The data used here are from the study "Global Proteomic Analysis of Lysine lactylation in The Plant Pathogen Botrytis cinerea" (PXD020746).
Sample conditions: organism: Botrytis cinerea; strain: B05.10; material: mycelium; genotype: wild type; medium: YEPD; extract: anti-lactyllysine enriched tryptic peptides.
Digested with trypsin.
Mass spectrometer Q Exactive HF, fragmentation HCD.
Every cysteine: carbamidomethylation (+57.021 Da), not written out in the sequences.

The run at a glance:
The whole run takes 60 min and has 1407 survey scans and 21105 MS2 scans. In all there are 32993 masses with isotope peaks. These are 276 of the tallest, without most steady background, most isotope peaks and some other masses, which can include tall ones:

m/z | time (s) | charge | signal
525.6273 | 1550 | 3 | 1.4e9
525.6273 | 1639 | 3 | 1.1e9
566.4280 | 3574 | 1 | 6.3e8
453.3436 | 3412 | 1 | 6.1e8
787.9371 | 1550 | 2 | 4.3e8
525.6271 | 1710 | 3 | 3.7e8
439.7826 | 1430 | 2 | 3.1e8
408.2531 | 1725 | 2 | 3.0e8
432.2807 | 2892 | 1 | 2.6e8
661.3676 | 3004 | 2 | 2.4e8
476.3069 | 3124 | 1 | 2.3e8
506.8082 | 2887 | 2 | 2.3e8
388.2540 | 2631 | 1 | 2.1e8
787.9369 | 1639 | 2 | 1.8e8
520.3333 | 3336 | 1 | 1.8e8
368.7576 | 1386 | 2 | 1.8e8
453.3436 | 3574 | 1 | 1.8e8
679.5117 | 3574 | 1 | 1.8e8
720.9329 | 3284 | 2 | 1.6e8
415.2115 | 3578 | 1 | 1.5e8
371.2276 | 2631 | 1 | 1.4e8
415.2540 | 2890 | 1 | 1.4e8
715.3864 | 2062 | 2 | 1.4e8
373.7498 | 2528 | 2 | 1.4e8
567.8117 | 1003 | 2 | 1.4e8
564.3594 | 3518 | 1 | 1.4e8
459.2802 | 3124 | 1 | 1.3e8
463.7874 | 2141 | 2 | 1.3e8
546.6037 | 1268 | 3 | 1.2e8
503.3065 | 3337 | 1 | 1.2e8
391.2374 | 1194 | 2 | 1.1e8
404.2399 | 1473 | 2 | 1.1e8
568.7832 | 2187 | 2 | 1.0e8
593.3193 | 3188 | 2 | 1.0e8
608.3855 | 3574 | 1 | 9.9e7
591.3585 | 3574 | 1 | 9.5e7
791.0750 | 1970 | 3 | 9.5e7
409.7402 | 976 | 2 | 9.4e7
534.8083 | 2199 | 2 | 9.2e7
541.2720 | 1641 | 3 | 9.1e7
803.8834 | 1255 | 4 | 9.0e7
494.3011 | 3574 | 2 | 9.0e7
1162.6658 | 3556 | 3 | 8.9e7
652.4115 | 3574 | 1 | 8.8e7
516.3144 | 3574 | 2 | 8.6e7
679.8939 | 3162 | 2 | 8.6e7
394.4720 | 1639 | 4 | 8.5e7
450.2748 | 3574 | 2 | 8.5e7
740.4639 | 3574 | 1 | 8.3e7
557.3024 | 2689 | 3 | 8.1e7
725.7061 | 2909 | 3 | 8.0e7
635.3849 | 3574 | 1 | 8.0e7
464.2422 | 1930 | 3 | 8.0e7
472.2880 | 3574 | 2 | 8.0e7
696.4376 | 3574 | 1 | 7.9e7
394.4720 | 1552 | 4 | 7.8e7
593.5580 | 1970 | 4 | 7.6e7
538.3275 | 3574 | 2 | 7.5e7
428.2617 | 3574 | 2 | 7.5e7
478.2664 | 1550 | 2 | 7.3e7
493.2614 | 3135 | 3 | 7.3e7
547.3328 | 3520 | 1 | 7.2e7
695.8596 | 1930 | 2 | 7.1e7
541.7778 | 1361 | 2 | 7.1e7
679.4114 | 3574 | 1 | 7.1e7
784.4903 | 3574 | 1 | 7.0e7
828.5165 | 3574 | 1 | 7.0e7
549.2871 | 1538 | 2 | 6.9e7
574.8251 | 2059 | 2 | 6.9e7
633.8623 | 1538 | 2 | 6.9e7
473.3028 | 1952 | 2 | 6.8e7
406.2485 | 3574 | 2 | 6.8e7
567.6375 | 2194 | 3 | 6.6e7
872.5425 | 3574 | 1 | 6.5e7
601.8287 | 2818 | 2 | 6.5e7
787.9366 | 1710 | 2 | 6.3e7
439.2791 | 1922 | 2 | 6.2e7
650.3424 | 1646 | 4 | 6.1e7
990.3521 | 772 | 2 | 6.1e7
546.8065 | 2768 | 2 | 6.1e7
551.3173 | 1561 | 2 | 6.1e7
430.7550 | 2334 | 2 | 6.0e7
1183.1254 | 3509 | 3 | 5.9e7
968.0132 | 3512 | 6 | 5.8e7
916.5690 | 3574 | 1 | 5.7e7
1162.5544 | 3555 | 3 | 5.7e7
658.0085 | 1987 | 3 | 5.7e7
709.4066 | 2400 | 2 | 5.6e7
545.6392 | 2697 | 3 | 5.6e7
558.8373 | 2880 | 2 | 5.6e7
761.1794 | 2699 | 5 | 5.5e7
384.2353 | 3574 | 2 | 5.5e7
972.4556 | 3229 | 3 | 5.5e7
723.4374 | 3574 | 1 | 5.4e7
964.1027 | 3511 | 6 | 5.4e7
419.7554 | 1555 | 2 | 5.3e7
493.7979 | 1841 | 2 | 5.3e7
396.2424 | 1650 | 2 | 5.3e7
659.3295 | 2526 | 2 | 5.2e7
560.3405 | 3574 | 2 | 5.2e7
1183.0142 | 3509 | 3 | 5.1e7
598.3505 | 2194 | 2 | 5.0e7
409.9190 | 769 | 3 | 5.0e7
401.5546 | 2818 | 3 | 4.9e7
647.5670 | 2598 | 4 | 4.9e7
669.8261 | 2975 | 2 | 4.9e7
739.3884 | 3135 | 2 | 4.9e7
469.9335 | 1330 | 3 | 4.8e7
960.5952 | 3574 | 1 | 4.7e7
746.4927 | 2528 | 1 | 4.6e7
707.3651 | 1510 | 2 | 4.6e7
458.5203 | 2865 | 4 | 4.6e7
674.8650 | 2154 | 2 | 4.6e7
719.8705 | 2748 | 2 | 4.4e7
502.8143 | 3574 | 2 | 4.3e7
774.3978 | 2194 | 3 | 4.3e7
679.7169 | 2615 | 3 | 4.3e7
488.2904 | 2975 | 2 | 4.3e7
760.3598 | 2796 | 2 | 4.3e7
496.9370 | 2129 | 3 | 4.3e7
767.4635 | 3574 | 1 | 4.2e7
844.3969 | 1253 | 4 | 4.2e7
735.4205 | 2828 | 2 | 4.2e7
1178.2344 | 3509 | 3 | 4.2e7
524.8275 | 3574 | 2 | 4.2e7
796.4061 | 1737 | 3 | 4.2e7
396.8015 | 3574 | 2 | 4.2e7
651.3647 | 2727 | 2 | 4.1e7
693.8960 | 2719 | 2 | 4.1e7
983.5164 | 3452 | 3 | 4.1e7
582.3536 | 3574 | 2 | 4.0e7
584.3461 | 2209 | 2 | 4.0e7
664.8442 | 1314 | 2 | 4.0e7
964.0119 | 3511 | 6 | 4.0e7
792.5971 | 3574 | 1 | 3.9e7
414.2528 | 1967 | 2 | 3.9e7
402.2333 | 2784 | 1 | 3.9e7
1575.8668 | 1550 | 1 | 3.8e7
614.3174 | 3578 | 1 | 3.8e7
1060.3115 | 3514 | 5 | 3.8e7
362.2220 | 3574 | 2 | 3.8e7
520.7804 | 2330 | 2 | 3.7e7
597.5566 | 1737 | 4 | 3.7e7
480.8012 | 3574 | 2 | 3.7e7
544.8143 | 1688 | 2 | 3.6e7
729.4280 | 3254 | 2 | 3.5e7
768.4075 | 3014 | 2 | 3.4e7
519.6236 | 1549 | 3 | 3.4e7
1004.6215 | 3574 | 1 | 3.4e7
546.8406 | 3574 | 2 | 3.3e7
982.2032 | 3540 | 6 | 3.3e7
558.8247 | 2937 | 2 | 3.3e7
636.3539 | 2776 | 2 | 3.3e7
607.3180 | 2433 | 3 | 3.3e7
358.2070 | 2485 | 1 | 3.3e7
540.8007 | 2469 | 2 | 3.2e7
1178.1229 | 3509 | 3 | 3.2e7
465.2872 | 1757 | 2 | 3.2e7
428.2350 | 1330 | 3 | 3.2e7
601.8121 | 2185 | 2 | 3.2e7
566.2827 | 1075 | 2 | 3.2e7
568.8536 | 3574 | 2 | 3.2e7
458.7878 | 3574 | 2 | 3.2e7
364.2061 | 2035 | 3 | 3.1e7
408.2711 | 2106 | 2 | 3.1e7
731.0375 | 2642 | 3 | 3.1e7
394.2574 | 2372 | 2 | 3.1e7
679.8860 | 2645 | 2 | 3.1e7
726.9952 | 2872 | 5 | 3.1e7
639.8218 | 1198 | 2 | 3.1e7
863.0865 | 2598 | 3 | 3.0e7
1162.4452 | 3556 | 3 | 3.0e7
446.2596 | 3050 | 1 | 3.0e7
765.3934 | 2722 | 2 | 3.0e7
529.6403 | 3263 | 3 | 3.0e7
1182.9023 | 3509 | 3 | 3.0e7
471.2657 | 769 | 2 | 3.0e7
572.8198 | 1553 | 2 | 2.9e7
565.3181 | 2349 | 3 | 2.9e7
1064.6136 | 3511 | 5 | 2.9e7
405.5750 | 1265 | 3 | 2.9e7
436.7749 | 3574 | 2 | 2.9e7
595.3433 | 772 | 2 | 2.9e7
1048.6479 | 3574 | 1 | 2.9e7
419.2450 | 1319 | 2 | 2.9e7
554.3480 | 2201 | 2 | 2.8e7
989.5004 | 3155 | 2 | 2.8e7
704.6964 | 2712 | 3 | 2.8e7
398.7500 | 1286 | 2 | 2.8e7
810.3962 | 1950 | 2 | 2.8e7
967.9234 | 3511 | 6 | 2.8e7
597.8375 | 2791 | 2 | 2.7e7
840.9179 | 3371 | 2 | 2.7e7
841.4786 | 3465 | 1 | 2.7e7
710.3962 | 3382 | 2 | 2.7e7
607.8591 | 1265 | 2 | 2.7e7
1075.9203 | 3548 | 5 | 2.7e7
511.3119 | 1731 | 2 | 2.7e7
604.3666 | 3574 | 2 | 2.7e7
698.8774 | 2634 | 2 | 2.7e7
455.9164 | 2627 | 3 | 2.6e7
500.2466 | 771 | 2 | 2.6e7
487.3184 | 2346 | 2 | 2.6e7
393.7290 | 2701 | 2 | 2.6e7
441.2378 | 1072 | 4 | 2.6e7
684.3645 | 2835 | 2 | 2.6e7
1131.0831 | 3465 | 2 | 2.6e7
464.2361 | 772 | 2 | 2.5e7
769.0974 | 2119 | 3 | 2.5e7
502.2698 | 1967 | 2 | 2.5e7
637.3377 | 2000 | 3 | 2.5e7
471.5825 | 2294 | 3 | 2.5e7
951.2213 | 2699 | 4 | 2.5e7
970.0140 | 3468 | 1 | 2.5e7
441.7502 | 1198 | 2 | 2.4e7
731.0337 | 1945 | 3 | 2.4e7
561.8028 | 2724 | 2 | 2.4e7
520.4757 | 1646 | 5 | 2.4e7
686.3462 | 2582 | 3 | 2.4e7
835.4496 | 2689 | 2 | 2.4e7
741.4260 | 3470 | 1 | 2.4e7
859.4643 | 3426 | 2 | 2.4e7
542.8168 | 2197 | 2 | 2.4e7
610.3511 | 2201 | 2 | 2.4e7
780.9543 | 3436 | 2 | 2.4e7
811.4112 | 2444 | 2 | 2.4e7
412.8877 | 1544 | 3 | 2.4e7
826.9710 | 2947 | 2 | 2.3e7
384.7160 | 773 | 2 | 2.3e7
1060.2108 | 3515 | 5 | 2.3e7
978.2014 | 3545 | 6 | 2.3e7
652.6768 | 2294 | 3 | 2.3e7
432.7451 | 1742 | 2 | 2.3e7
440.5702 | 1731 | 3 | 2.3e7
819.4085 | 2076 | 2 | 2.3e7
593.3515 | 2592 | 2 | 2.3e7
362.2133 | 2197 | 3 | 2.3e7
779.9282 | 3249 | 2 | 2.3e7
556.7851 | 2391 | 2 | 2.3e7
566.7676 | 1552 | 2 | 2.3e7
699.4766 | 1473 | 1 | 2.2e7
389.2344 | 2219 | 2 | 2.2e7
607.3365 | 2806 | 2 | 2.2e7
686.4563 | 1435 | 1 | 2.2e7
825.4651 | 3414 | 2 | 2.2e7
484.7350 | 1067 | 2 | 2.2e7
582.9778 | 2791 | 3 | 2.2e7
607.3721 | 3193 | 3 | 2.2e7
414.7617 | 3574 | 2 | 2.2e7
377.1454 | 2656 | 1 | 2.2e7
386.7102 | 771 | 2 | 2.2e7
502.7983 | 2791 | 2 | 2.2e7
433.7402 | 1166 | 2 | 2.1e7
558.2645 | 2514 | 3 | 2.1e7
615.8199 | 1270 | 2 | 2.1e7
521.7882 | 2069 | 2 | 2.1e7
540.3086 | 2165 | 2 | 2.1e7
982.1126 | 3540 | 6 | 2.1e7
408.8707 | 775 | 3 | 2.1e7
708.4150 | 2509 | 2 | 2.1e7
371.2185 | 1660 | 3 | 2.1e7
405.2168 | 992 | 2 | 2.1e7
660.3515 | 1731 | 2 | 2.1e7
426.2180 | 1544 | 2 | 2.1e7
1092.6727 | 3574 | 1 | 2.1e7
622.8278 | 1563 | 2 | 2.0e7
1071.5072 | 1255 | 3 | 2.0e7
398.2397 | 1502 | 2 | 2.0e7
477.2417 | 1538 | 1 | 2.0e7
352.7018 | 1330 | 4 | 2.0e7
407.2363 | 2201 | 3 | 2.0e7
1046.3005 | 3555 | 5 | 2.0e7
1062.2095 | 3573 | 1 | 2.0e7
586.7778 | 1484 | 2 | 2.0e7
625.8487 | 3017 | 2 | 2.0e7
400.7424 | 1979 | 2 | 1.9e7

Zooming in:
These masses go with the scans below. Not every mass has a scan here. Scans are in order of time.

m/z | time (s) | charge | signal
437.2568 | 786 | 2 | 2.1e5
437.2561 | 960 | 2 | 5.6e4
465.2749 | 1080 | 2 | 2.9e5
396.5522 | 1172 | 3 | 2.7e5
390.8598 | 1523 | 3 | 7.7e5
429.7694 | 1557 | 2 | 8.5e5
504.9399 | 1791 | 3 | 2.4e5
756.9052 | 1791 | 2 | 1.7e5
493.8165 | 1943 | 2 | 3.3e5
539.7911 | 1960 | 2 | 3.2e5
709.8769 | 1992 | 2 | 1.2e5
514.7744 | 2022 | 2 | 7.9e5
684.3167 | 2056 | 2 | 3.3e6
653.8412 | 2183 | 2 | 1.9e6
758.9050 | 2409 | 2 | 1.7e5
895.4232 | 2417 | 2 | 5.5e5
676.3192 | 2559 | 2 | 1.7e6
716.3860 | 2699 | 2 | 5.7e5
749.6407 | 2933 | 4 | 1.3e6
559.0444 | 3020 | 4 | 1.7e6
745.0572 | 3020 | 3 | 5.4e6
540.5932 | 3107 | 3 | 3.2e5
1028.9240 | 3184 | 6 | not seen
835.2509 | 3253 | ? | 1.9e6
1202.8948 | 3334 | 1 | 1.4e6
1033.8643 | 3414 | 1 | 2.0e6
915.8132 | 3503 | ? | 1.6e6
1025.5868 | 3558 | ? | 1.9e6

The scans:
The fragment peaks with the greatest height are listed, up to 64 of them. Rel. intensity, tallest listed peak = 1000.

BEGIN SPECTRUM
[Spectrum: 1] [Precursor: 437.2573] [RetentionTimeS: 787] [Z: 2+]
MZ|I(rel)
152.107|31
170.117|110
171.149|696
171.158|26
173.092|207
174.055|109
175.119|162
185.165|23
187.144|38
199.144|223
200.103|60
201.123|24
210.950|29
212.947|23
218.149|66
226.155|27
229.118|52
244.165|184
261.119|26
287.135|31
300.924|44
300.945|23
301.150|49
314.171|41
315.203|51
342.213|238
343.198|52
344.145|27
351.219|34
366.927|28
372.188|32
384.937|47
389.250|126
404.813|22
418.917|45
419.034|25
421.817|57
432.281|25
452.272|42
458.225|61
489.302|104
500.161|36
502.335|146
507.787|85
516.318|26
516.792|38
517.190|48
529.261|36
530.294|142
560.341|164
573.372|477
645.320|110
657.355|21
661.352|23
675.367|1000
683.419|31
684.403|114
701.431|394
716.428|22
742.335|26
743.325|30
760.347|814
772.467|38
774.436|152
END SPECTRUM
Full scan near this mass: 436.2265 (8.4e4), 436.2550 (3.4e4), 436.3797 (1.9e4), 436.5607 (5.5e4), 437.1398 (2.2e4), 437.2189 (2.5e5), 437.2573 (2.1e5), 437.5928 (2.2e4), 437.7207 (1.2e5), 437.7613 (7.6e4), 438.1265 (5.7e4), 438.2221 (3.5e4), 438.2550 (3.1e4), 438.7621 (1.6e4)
Fragment ions:
y2: 218.149
y3: 432.281
y4: 489.302
y5: 560.341
y6: 675.367
y7: 774.436
b2: 199.144
b3: 314.171
y2-NH3: 201.123
y6-H2O: 657.355
a2: 171.149
int AGK(hib): 343.198
int DAGK(hib): 458.225
Shortlist:
1) VVDAGK(hib)AK	0.90

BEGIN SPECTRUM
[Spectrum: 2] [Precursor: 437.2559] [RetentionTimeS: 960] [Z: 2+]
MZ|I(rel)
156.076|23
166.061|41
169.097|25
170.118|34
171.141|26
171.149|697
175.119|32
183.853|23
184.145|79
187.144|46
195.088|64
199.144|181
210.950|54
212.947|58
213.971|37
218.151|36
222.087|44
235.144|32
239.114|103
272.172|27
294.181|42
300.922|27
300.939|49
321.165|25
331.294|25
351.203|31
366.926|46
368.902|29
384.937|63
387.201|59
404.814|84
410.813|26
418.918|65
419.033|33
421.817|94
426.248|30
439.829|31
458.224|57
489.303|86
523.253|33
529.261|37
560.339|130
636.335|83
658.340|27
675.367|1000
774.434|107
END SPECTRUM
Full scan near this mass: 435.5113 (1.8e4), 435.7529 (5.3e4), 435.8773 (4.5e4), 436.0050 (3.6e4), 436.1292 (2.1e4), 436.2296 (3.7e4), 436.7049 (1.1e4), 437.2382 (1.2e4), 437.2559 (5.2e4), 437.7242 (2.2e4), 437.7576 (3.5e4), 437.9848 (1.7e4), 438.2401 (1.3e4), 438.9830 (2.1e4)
Same precursor as scan 1, but 3 min later. The peaks in common include scan 1's b2, y2, y4, y5, y6 and y7.
Fragment ions:
y2: 218.151
y4: 489.303
y5: 560.339
y6: 675.367
y7: 774.434
b2: 199.144
y6-NH3: 658.340
a2: 171.149
int DAGK(hib): 458.224
Shortlist:
1) VVDAGK(hib)AK	0.85

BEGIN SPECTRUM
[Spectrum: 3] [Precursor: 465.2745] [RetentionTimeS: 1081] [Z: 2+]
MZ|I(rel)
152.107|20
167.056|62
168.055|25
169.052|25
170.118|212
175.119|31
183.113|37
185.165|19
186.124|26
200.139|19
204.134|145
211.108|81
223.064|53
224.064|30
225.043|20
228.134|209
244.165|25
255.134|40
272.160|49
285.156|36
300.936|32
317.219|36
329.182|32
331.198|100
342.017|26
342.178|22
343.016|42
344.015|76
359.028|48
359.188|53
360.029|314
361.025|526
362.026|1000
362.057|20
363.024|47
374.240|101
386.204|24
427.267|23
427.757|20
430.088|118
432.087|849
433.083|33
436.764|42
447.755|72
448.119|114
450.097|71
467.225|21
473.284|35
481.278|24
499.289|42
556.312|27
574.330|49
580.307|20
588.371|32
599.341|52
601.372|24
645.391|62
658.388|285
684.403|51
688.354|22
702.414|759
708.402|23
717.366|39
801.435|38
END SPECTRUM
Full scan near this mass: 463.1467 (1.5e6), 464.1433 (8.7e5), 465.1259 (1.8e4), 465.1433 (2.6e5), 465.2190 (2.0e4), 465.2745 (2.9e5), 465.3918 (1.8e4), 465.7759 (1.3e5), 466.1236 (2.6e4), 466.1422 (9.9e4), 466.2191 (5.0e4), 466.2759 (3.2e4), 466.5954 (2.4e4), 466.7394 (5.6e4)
Fragment ions:
y3: 374.240
y5: 588.371
y6: 702.414
b2: 228.134
b3: 342.178
b5: 556.312
y6-H2O: 684.403
b2-NH3: 211.108
a2: 200.139
Shortlist:
1) QVNITVQK	0.55

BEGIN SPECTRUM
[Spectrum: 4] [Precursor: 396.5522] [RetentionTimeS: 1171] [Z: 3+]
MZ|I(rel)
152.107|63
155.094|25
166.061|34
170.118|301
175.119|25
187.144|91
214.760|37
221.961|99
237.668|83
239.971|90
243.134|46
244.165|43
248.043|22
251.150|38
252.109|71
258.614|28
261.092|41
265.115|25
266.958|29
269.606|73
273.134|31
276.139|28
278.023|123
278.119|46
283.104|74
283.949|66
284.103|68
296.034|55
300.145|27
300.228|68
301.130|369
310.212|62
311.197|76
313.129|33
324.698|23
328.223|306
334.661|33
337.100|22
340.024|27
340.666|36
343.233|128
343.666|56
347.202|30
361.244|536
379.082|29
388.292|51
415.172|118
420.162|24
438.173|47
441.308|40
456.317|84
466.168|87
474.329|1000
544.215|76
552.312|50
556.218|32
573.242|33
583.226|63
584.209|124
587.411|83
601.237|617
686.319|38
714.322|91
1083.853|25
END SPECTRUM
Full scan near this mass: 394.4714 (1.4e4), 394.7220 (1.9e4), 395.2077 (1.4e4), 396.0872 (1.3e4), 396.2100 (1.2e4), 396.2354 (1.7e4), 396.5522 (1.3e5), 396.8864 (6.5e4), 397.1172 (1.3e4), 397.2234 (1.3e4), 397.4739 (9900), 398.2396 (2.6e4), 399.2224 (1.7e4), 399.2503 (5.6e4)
Fragment ions:
y2: 361.244
y3: 474.329
y3(2+): 237.668
y4: 587.411
b2: 301.130
b3: 415.172
b4: 544.215
b5: 601.237
b6: 714.322
y2-H2O: 343.233
y3-H2O: 456.317
b5-H2O: 583.226
b5-NH3: 584.209
a2: 273.134
a5: 573.242
int HN: 252.109
int HNEG: 438.173
Shortlist:
1) YHNEGILKK(hib)	0.55
2) YHNEGILK(hib)K	0.35
Same sequence; the site is what is uncertain.

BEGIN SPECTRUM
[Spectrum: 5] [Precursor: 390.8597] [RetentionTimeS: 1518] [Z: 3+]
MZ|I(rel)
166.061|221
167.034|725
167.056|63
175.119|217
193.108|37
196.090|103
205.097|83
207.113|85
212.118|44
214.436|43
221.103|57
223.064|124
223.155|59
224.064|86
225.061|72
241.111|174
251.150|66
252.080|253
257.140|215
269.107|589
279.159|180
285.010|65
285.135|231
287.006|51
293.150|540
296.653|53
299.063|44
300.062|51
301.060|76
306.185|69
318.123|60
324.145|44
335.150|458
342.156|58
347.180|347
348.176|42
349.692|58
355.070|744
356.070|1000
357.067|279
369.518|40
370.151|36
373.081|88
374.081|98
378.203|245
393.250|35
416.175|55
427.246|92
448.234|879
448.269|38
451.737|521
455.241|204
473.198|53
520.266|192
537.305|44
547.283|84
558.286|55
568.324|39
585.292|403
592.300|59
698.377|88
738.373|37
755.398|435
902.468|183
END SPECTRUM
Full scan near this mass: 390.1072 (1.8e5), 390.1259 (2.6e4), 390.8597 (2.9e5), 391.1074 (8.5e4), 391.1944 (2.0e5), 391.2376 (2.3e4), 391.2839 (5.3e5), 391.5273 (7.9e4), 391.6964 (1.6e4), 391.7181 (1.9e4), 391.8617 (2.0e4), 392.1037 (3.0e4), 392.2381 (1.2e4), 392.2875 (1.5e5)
Fragment ions:
y1: 175.119
y2: 335.150
y3: 448.234
y4: 585.292
y4(2+): 293.150
y5: 698.377
y5(2+): 349.692
y6: 755.398
y6(2+): 378.203
y7: 902.468
y7(2+): 451.737
y8(2+): 520.266
y8(3+): 347.180
b2: 269.107
b3: 416.175
b4: 473.198
y2-NH3: 318.123
y6-NH3: 738.373
a2: 241.111
int FG: 205.097
int LH-CO: 223.155
int LH: 251.150
int HF-CO: 257.140
int HF: 285.135
int HFG: 342.156
int HFGL: 455.241
Shortlist:
1) MHFGLHICR	0.99

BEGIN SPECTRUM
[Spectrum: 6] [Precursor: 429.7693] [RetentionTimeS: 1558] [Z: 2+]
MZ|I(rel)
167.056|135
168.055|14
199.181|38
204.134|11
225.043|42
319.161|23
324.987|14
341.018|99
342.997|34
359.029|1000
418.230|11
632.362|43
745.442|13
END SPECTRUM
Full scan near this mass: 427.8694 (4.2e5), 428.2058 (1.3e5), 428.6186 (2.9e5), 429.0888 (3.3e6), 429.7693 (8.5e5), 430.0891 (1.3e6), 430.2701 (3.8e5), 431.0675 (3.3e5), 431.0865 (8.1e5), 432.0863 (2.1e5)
Fragment ions:
y2: 204.134
y3: 319.161
y4: 418.230
y5: 632.362
y6: 745.442
a2: 199.181
Shortlist:
1) LIK(hib)VDGK	0.40

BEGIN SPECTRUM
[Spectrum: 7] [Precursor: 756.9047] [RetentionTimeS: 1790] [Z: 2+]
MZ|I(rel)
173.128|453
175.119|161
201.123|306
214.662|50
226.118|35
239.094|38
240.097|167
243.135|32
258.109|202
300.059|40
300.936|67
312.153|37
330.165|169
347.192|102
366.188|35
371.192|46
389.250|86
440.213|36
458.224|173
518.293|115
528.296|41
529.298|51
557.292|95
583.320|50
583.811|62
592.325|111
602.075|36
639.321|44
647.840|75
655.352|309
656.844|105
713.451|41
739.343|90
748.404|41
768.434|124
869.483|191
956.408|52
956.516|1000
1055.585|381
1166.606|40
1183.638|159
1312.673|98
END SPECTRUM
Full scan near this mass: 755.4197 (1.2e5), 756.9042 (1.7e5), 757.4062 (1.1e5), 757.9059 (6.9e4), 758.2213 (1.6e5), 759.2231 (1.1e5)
Fragment ions:
y1: 175.119
y3: 389.250
y4: 518.293
y5: 655.352
y6: 768.434
y7: 869.483
y8: 956.516
y9: 1055.585
y9(2+): 528.296
y10: 1183.638
y10(2+): 592.325
y11: 1312.673
y11(2+): 656.844
b2: 201.123
b3: 330.165
b4: 458.224
b5: 557.292
y10-NH3: 1166.606
y10-H2O(2+): 583.320
y10-NH3(2+): 583.811
y11-H2O(2+): 647.840
b3-H2O: 312.153
b4-H2O: 440.213
a2: 173.128
a5: 529.298
int EQ-H2O: 240.097
int LE: 243.135
int EQ: 258.109
int LEQ: 371.192
Shortlist:
1) SLEQVSTLHETIR	0.99

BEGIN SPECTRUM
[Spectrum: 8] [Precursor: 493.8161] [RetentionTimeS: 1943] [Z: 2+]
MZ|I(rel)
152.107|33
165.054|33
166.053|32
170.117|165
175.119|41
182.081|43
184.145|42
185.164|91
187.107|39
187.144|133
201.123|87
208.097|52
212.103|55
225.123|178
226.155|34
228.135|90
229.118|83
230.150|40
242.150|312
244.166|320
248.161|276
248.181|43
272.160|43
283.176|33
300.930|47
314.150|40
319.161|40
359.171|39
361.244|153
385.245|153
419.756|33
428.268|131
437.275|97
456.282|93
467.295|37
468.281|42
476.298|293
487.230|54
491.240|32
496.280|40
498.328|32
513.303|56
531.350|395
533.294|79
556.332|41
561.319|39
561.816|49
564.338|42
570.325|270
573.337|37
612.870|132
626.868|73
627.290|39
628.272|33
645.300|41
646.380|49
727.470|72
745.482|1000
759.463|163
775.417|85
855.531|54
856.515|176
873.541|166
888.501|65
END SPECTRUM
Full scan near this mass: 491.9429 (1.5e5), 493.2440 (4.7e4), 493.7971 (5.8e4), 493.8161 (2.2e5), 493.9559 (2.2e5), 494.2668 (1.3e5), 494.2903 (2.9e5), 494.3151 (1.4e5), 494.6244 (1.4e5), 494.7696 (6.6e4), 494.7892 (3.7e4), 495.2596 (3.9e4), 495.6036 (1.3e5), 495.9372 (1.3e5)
Fragment ions:
y2: 248.161
y3: 361.244
y5: 531.350
y6: 745.482
y7: 873.541
y7(2+): 437.275
b2: 242.150
b3: 456.282
b4: 513.303
y2-H2O: 230.150
y6-H2O: 727.470
y7-H2O: 855.531
y7-NH3: 856.515
y7-H2O(2+): 428.268
b2-NH3: 225.123
b4-NH3: 496.280
int K(hib)G-CO: 244.166
int K(hib)G: 272.160
int K(hib)GL: 385.245
int K(hib)GLL: 498.328
Shortlist:
1) LQK(hib)GLLTK	0.90

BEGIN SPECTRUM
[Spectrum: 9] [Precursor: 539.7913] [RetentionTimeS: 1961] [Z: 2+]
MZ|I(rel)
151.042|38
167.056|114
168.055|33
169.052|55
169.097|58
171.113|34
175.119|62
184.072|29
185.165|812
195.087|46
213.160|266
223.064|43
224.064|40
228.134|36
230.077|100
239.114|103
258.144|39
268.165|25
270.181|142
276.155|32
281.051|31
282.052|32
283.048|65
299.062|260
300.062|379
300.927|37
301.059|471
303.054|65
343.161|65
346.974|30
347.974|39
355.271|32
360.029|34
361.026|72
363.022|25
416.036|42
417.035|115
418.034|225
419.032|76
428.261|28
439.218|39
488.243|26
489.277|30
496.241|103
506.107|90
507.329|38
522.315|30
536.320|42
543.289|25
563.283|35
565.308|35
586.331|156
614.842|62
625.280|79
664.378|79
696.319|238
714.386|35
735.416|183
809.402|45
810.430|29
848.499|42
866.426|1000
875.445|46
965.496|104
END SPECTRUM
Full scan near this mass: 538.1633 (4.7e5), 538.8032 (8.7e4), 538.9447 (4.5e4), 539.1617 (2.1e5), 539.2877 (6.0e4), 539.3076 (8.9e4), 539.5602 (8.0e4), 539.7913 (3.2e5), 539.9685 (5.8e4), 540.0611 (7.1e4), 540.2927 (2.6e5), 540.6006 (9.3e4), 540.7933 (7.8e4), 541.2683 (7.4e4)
Fragment ions:
y2: 276.155
y3: 439.218
y4: 496.241
y5: 625.280
y6: 696.319
y7: 809.402
y8: 866.426
y9: 965.496
b2: 213.160
b3: 270.181
y2-H2O: 258.144
a2: 185.165
int GL: 171.113
Shortlist:
1) LVGLAEGYEK	0.99

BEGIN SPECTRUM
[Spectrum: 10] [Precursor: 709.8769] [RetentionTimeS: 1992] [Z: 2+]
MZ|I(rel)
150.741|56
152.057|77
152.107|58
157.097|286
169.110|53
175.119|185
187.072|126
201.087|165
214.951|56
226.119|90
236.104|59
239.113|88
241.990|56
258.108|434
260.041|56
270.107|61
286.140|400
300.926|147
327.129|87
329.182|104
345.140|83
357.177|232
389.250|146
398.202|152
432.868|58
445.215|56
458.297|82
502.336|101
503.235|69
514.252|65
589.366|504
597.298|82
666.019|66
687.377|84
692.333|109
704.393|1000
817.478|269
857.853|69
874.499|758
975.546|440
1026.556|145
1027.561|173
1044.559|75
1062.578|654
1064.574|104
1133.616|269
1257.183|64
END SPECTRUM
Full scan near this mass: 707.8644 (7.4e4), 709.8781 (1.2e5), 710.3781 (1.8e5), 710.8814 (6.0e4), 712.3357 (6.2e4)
Fragment ions:
y1: 175.119
y2: 389.250
y3: 502.336
y4: 589.366
y5: 704.393
y6: 817.478
y7: 874.499
y8: 975.546
y9: 1062.578
y10: 1133.616
b2: 157.097
b3: 286.140
b4: 357.177
y9-H2O: 1044.559
a4: 329.182
int GE: 187.072
int EA: 201.087
int GEA: 258.108
int GEAS: 345.140
Shortlist:
1) VGEASTGIDSLK(hib)R	0.90

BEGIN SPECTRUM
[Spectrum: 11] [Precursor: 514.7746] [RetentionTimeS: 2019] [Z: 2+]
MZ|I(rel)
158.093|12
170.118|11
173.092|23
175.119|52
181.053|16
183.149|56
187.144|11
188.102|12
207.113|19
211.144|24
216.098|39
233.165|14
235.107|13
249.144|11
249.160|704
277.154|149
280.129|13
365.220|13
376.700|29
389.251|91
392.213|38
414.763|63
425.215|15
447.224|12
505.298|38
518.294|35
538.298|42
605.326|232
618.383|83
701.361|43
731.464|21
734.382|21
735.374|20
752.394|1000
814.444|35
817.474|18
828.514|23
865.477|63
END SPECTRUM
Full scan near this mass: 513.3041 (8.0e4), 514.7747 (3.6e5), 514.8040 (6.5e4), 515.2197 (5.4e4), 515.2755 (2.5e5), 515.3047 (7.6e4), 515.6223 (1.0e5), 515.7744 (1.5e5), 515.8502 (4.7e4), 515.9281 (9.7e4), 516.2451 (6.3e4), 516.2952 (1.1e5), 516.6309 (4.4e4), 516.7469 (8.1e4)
Fragment ions:
y1: 175.119
y2: 389.251
y3: 518.294
y4: 605.326
y5: 752.394
y5(2+): 376.700
y6: 865.477
b2: 277.154
y1-NH3: 158.093
y5-H2O: 734.382
y5-NH3: 735.374
a2: 249.160
int FS-CO: 207.113
int FS: 235.107
Shortlist:
1) YIFSEK(hib)R	0.90

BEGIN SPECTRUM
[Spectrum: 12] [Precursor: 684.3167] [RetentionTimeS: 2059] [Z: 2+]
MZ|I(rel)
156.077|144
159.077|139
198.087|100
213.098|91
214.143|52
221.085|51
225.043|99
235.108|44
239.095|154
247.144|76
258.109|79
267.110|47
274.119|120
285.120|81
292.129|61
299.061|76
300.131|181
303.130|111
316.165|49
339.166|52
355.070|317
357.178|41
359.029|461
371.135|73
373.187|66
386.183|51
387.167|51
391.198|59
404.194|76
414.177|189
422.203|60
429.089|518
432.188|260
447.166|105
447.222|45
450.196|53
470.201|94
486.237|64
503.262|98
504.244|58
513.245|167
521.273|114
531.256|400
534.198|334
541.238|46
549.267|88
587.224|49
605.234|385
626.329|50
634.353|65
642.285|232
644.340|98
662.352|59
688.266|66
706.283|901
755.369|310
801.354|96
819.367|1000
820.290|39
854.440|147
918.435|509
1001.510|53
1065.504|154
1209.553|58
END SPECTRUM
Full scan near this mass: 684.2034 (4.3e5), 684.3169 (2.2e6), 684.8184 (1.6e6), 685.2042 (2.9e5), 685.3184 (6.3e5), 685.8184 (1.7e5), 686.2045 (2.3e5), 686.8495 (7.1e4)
Fragment ions:
y1: 156.077
y2: 213.098
y3: 300.131
y4: 447.166
y5: 534.198
y6: 605.234
y7: 706.283
y8: 819.367
y9: 918.435
y10: 1065.504
y12: 1209.553
b2: 159.077
b4: 303.130
b5: 450.196
b6: 549.267
b7: 662.352
y5-CH4SO: 470.201
y6-CH4SO: 541.238
y6-H2O: 587.224
y7-CH4SO: 642.285
y7-H2O: 688.266
y8-CH4SO: 755.369
y8-H2O: 801.354
y9-CH4SO: 854.440
y10-CH4SO: 1001.510
b3-H2O: 198.087
b4-H2O: 285.120
b5-H2O: 432.188
b6-H2O: 531.256
b7-H2O: 644.340
a5: 422.203
a6: 521.273
a7: 634.353
int SF: 235.108
int FV: 247.144
int GSF-H2O: 274.119
int GSF: 292.129
int GSFV: 391.198
Shortlist:
1) GTGSFVITASM(ox)SGH	0.99

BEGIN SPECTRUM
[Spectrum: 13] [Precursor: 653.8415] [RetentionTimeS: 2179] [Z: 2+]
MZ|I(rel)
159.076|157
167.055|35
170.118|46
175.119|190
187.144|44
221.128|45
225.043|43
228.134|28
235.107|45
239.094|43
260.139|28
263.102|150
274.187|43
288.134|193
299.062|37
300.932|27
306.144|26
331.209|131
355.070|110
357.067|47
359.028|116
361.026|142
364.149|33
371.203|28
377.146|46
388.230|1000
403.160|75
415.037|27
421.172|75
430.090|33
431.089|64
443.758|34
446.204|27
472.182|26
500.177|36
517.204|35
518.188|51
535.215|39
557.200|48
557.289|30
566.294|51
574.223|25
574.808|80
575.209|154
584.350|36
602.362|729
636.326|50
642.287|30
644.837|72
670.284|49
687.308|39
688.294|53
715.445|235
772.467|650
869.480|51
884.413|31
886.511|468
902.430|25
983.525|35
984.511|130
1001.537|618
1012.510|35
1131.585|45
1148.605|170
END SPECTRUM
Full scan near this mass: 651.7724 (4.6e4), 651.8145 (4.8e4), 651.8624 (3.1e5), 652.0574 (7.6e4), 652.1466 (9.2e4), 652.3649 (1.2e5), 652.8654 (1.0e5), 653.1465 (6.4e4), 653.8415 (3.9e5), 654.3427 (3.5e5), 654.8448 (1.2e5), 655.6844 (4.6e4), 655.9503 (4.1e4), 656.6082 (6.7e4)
Fragment ions:
y1: 175.119
y2: 274.187
y3: 331.209
y4: 388.230
y5: 602.362
y6: 715.445
y7: 772.467
y8: 886.511
y8(2+): 443.758
y9: 1001.537
y10: 1148.605
y10(2+): 574.808
b2: 159.076
b3: 306.144
b4: 421.172
b5: 535.215
y4-NH3: 371.203
y8-NH3: 869.480
y9-H2O: 983.525
y9-NH3: 984.511
y10-NH3: 1131.585
y10-NH3(2+): 566.294
b3-H2O: 288.134
b4-H2O: 403.160
b5-H2O: 517.204
b5-NH3: 518.188
b6-H2O: 574.223
b6-NH3: 575.209
b7-H2O: 687.308
b7-NH3: 688.294
b8-NH3: 902.430
prec-H2O(2+): 644.837
int FD-CO: 235.107
int FD: 263.102
int TFD: 364.149
int FDN: 377.146
Shortlist:
1) GTFDNGLK(hib)GGVR	0.90

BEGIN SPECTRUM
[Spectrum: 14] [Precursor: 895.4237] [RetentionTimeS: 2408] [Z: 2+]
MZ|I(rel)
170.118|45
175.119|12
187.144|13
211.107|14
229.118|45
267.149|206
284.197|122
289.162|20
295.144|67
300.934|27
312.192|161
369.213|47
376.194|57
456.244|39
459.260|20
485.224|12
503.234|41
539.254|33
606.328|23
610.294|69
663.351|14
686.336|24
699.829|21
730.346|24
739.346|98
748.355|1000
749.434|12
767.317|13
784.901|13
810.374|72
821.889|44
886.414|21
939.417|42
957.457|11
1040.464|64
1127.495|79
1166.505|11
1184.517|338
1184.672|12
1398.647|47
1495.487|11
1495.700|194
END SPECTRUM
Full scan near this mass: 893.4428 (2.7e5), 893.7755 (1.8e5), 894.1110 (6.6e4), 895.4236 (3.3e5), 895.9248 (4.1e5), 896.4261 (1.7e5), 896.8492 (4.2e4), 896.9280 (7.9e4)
Fragment ions:
y1: 175.119
y3: 289.162
y4: 376.194
y5: 539.254
y6: 610.294
y8: 810.374
y9: 939.417
y10: 1040.464
y11: 1127.495
y12: 1184.517
y13: 1398.647
y13(2+): 699.829
y14: 1495.700
y14(2+): 748.355
y15(2+): 821.889
b2: 295.144
b4: 606.328
b5: 663.351
y12-H2O: 1166.505
a2: 267.149
prec-H2O(2+): 886.414
int PK(hib)-CO: 284.197
int PK(hib): 312.192
int PK(hib)G: 369.213
int PK(hib)GS: 456.244
int FPK(hib): 459.260
int PK(hib)GSTE: 686.336
Shortlist:
1) FFPK(hib)GSTEAEAYSGGR	0.90

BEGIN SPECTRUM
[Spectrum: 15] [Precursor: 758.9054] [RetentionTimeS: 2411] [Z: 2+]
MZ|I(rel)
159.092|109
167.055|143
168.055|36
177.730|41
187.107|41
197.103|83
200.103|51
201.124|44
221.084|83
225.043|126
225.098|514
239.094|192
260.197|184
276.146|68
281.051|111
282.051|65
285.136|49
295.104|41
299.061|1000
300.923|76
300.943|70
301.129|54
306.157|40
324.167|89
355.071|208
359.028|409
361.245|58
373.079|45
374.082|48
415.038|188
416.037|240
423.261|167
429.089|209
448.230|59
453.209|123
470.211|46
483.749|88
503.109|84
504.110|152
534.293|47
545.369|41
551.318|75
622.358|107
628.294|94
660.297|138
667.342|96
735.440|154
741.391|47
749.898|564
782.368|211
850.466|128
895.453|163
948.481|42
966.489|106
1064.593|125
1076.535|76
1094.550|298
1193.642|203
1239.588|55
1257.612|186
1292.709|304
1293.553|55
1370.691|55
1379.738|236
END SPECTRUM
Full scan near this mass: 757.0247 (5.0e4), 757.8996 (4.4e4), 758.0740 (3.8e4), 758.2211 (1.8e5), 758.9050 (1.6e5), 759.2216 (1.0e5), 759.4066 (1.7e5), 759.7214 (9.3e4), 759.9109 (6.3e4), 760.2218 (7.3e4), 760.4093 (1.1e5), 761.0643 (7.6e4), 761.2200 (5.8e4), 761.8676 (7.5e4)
Fragment ions:
y2: 260.197
y3: 423.261
y4: 551.318
y5: 622.358
y6: 735.440
y7: 850.466
y8: 1064.593
y9: 1193.642
y10: 1292.709
y11: 1379.738
b2: 225.098
b3: 324.167
b4: 453.209
b5: 667.342
b6: 782.368
b7: 895.453
b7(2+): 448.230
b8: 966.489
b8(2+): 483.749
b9: 1094.550
b10: 1257.612
b11: 1370.691
y4-NH3: 534.293
b3-H2O: 306.157
b8-H2O: 948.481
b9-H2O: 1076.535
a2: 197.103
prec-H2O(2+): 749.898
int SV: 187.107
int AQ: 200.103
Shortlist:
1) HSVEK(hib)DIAQYIK	0.90

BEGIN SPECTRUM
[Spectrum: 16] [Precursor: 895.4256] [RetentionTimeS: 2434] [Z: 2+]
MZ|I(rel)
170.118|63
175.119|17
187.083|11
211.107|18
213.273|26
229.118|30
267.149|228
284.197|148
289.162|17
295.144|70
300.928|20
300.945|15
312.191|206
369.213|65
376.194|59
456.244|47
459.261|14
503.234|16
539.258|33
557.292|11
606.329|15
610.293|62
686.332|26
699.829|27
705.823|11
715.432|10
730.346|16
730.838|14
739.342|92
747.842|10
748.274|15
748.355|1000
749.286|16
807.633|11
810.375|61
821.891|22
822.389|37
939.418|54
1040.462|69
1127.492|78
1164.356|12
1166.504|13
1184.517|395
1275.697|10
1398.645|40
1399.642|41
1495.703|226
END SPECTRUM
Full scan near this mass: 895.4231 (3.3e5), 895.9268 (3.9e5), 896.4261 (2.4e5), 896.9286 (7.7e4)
Same precursor as scan 14 and at about the same time. Shared peaks include scan 14's y10, y11, y12, y13, y13(2+), y14, y14(2+) and y15(2+).
Fragment ions:
y1: 175.119
y3: 289.162
y4: 376.194
y5: 539.258
y6: 610.293
y7: 739.342
y8: 810.375
y9: 939.418
y10: 1040.462
y11: 1127.492
y12: 1184.517
y13: 1398.645
y13(2+): 699.829
y14: 1495.703
y14(2+): 748.355
y15(2+): 821.891
b2: 295.144
b4: 606.329
y12-H2O: 1166.504
a2: 267.149
int PK(hib)-CO: 284.197
int PK(hib): 312.191
int PK(hib)G: 369.213
int PK(hib)GS: 456.244
int FPK(hib): 459.261
int PK(hib)GST: 557.292
int PK(hib)GSTE: 686.332
y15(2+) 13C: 822.389
y13 13C: 1399.642
Shortlist:
1) FFPK(hib)GSTEAEAYSGGR	0.90

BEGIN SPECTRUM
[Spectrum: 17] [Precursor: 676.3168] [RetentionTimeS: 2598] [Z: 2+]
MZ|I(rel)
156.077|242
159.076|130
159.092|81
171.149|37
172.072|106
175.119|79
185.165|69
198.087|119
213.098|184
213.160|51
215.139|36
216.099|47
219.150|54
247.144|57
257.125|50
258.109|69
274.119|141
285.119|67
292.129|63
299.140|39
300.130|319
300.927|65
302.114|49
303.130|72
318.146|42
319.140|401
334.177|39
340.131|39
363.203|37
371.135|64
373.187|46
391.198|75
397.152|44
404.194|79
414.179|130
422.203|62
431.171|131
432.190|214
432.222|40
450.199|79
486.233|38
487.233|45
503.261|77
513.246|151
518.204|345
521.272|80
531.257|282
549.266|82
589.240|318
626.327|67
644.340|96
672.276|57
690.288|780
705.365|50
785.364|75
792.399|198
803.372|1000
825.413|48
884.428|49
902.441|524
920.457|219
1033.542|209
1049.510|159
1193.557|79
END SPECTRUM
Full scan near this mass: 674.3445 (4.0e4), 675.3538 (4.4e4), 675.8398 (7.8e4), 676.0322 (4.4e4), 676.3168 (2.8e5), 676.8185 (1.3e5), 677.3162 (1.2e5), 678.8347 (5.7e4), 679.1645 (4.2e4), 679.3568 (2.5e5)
Compared with scan 12, this peptide measures about 16.00 Da lighter. The peaks in common include scan 12's b2, b4, b5, b6, y1, y2 and y3. Shifted by that mass: scan 12's y4 to 431.171, y5 to 518.204, y6 to 589.240, y7 to 690.288, y8 to 803.372.
Fragment ions:
y1: 156.077
y2: 213.098
y3: 300.130
y4: 431.171
y5: 518.204
y6: 589.240
y7: 690.288
y8: 803.372
y9: 902.441
y10: 1049.510
y12: 1193.557
b2: 159.076
b3: 216.099
b4: 303.130
b5: 450.199
b6: 549.266
y7-H2O: 672.276
y8-H2O: 785.364
y9-H2O: 884.428
b3-H2O: 198.087
b4-H2O: 285.119
b5-H2O: 432.190
b6-H2O: 531.257
b7-H2O: 644.340
a5: 422.203
a6: 521.272
int VI-CO: 185.165
int VI: 213.160
int IT: 215.139
int FV-CO: 219.150
int FV: 247.144
int GSF-H2O: 274.119
int GSF: 292.129
int SFV: 334.177
int GSFV: 391.198
Shortlist:
1) GTGSFVITASMSGH	0.99

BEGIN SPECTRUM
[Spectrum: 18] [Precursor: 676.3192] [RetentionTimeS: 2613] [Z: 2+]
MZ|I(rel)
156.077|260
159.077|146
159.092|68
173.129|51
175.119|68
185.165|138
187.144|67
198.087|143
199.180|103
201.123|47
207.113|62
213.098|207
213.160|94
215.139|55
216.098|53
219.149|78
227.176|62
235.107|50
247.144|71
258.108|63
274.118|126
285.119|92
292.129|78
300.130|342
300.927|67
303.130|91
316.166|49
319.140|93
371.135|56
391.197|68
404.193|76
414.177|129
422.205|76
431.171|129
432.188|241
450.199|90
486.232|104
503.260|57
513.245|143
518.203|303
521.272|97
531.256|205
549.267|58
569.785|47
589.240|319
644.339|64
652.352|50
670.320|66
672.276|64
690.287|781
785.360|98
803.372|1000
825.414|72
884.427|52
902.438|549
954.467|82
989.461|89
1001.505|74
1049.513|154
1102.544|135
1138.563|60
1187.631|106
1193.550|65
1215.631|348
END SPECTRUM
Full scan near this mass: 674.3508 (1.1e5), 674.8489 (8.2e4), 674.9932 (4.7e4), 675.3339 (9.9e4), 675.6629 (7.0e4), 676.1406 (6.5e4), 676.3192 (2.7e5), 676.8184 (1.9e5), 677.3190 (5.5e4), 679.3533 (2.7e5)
The same precursor as scan 17 and at about the same time. Shared peaks include that scan's y3, y4, y5, y6, y7, y8, y9 and y10.
Fragment ions:
y1: 156.077
y2: 213.098
y3: 300.130
y4: 431.171
y5: 518.203
y6: 589.240
y7: 690.287
y8: 803.372
y9: 902.438
y10: 1049.513
b2: 159.077
b3: 216.098
b4: 303.130
b5: 450.199
b6: 549.267
y7-H2O: 672.276
y8-H2O: 785.360
y9-H2O: 884.427
b3-H2O: 198.087
b4-H2O: 285.119
b5-H2O: 432.188
b6-H2O: 531.256
b7-H2O: 644.339
a5: 422.205
a6: 521.272
int VI-CO: 185.165
int IT-CO: 187.144
int SF-CO: 207.113
int VI: 213.160
int IT: 215.139
int FV-CO: 219.149
int SF: 235.107
int FV: 247.144
int GSF-H2O: 274.118
int GSF: 292.129
int GSFV: 391.197
Shortlist:
1) GTGSFVITASMSGH	0.99

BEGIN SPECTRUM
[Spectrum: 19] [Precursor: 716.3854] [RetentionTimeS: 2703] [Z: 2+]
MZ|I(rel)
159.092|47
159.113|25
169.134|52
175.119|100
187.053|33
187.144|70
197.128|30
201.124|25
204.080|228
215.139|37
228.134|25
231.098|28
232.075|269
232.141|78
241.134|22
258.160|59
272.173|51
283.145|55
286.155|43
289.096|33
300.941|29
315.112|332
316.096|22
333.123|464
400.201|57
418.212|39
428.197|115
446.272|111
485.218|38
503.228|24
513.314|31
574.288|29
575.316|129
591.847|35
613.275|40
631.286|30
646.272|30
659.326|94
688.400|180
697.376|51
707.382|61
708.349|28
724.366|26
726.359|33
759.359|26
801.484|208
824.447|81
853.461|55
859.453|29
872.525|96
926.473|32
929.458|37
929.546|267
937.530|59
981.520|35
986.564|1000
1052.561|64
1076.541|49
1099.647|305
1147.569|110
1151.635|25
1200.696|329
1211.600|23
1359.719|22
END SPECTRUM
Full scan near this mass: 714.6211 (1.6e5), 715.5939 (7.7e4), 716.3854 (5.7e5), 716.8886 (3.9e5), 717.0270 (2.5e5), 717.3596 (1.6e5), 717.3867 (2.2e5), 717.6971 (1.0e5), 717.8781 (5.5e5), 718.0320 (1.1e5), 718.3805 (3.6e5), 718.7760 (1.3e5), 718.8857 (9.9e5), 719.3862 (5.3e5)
Fragment ions:
y1: 175.119
y2: 232.141
y3: 446.272
y4: 575.316
y5: 688.400
y6: 801.484
y7: 872.525
y8: 929.546
y9: 986.564
y10: 1099.647
y11: 1200.696
b2: 232.075
b3: 333.123
b5: 503.228
b7: 631.286
y11-H2O(2+): 591.847
b3-H2O: 315.112
b4-H2O: 428.197
b5-H2O: 485.218
b7-H2O: 613.275
b8-H2O: 726.359
a2: 204.080
prec-H2O(2+): 707.382
int TL-CO: 187.144
int TL-H2O: 197.128
int TL: 215.139
int LGG: 228.134
Shortlist:
1) CATLGGALLEK(hib)GR	0.90

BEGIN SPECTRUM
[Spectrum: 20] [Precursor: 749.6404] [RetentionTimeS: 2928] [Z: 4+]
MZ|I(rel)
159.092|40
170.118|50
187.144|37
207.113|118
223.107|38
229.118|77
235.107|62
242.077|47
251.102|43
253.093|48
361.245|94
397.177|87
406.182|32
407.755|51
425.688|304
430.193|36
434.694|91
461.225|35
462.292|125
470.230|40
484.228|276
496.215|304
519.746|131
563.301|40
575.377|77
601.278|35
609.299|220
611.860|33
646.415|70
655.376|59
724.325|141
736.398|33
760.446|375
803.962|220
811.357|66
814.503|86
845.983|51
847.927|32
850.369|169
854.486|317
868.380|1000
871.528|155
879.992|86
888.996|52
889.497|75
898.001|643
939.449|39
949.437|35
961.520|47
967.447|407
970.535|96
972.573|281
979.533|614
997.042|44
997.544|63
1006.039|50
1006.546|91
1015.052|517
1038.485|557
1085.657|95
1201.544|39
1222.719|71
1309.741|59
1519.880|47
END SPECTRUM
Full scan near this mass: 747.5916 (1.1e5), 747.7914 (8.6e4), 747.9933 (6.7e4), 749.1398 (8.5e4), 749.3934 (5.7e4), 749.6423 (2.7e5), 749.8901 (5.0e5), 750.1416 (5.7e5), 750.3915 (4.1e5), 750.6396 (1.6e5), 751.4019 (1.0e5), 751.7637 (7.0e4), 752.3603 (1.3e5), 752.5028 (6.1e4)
Fragment ions:
y2: 361.245
y3: 462.292
y4: 575.377
y5: 646.415
y7: 814.503
y7(2+): 407.755
y8: 871.528
y9: 972.573
y10: 1085.657
y11: 1222.719
y11(2+): 611.860
y12: 1309.741
y12(2+): 655.376
y14: 1519.880
y14(2+): 760.446
y15(2+): 803.962
y16(2+): 854.486
y17(2+): 898.001
y18(2+): 979.533
y19(2+): 1015.052
b2: 253.093
b5: 496.215
b6: 609.299
b7: 724.325
b8: 811.357
b8(2+): 406.182
b9: 868.380
b9(2+): 434.694
b10: 967.447
b10(2+): 484.228
b11: 1038.485
b11(2+): 519.746
b12: 1201.544
b12(2+): 601.278
y17-H2O(2+): 888.996
y18-H2O(2+): 970.535
y19-H2O(2+): 1006.039
y19-NH3(2+): 1006.546
b8-H2O(2+): 397.177
b9-H2O: 850.369
b9-H2O(2+): 425.688
b10-H2O: 949.437
a10: 939.449
int AY-CO: 207.113
int YS-CO: 223.107
int ID: 229.118
int AY: 235.107
int YS: 251.102
y17-H2O(2+) 13C: 889.497
Shortlist:
1) HDSGVIDSGVAYSTSPLSHITGPAALTK(hib)K	0.90

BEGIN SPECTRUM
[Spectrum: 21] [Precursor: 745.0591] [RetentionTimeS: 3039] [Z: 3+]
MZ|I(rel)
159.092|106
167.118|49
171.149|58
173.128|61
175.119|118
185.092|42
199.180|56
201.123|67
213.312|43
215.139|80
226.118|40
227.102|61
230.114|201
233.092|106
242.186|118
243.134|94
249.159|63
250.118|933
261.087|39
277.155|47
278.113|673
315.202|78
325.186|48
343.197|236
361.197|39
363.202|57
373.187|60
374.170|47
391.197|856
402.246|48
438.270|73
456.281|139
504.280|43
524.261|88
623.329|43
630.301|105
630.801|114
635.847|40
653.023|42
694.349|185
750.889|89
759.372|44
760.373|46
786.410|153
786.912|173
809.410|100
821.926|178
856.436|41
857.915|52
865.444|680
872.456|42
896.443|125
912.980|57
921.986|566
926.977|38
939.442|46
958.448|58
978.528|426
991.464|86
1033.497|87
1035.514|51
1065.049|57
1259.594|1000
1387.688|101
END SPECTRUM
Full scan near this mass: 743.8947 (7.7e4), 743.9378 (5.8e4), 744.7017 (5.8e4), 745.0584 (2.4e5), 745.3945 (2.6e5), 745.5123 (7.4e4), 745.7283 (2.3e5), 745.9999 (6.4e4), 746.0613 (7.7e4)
Fragment ions:
y1: 175.119
y2: 361.197
y3: 524.261
y4: 623.329
y5: 809.410
y6: 896.443
y7: 1033.497
y9: 1259.594
y9(2+): 630.301
y10: 1387.688
y10(2+): 694.349
y11(2+): 750.889
y12(2+): 786.410
y13(2+): 821.926
y14(2+): 865.444
y15(2+): 921.986
y16(2+): 978.528
b2: 278.113
b3: 391.197
b4: 504.280
y14-H2O(2+): 856.436
y15-H2O(2+): 912.980
b2-NH3: 261.087
b3-H2O: 373.187
b3-NH3: 374.170
a2: 250.118
a3: 363.202
int LS-CO: 173.128
int LS: 201.123
int PE: 227.102
int SAA: 230.114
int LK: 242.186
int YL-CO: 249.159
int YL: 277.155
int LSAA: 343.197
imm. W: 159.092
y9(2+) 13C: 630.801
y12(2+) 13C: 786.912
Shortlist:
1) NYLLSAALKPEHSWVYWR	0.99

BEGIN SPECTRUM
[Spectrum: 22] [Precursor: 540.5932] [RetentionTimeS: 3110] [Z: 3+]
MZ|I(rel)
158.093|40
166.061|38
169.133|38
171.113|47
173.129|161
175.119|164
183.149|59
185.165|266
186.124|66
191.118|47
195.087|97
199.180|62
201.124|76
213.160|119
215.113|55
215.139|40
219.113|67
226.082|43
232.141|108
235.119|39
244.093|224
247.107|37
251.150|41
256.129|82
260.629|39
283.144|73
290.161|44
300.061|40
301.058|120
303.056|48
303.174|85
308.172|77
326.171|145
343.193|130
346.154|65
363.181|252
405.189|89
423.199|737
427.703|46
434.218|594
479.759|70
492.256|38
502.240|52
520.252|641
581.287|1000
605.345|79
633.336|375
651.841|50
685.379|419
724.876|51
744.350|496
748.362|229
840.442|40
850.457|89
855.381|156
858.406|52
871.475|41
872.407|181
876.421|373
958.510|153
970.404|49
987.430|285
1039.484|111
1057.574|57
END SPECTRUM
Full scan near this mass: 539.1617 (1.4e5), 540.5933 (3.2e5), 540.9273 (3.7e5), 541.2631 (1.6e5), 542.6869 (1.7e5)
Fragment ions:
y1: 175.119
y2: 232.141
y3: 363.181
y4: 434.218
y5: 581.287
y6: 744.350
y7: 872.407
y8: 987.430
b2: 195.087
b3: 308.172
b4: 423.199
b5: 520.252
b5(2+): 260.629
b6: 633.336
b7: 748.362
b8: 876.421
b9: 1039.484
y1-NH3: 158.093
y2-NH3: 215.113
y3-NH3: 346.154
y7-NH3: 855.381
y8-NH3: 970.404
b3-H2O: 290.161
b4-H2O: 405.189
b5-H2O: 502.240
b8-H2O: 858.406
a5: 492.256
a6: 605.345
int GL: 171.113
int FA-CO: 191.118
int FA: 219.113
int DQ: 244.093
int LDP: 326.171
Shortlist:
1) HGLDPIDQYFAMGR	0.99

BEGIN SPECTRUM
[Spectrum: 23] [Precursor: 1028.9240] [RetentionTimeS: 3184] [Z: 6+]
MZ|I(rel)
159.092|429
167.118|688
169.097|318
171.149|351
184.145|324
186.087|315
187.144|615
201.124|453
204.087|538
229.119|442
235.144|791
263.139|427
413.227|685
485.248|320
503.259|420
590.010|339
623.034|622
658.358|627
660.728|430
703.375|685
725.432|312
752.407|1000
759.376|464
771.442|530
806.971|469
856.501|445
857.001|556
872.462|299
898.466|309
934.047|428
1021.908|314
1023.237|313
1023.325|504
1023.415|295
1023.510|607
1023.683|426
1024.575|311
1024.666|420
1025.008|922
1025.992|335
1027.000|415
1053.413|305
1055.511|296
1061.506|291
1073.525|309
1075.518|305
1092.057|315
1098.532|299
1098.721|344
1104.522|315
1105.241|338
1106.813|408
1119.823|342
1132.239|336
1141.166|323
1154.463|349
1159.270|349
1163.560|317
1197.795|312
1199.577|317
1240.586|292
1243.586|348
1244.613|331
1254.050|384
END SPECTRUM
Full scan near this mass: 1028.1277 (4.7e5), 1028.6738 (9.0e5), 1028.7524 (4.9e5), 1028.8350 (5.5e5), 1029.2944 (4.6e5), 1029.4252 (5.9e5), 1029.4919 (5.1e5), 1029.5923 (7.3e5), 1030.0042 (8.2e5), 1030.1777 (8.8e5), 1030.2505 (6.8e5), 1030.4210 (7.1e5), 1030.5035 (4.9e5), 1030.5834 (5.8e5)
Fragment ions: -
Shortlist: no peptide assigned

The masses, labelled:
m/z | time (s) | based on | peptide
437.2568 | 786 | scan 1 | VVDAGK(hib)AK
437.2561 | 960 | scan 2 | VVDAGK(hib)AK
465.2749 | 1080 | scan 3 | QVNITVQK (uncertain)
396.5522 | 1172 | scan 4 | YHNEGILKK(hib) (site uncertain)
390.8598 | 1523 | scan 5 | MHFGLHICR
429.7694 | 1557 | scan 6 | LIK(hib)VDGK (only a guess)
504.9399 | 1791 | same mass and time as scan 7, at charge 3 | SLEQVSTLHETIR
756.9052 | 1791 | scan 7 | SLEQVSTLHETIR
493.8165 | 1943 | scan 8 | LQK(hib)GLLTK
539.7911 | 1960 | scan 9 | LVGLAEGYEK
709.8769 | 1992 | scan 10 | VGEASTGIDSLK(hib)R
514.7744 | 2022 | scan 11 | YIFSEK(hib)R
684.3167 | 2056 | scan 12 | GTGSFVITASM(ox)SGH
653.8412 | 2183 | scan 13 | GTFDNGLK(hib)GGVR
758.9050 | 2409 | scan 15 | HSVEK(hib)DIAQYIK
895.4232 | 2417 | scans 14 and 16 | FFPK(hib)GSTEAEAYSGGR
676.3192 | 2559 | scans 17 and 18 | GTGSFVITASMSGH
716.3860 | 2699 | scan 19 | CATLGGALLEK(hib)GR
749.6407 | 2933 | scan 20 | HDSGVIDSGVAYSTSPLSHITGPAALTK(hib)K
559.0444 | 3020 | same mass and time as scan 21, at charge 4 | NYLLSAALKPEHSWVYWR
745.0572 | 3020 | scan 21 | NYLLSAALKPEHSWVYWR
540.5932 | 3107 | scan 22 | HGLDPIDQYFAMGR
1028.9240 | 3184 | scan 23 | unknown
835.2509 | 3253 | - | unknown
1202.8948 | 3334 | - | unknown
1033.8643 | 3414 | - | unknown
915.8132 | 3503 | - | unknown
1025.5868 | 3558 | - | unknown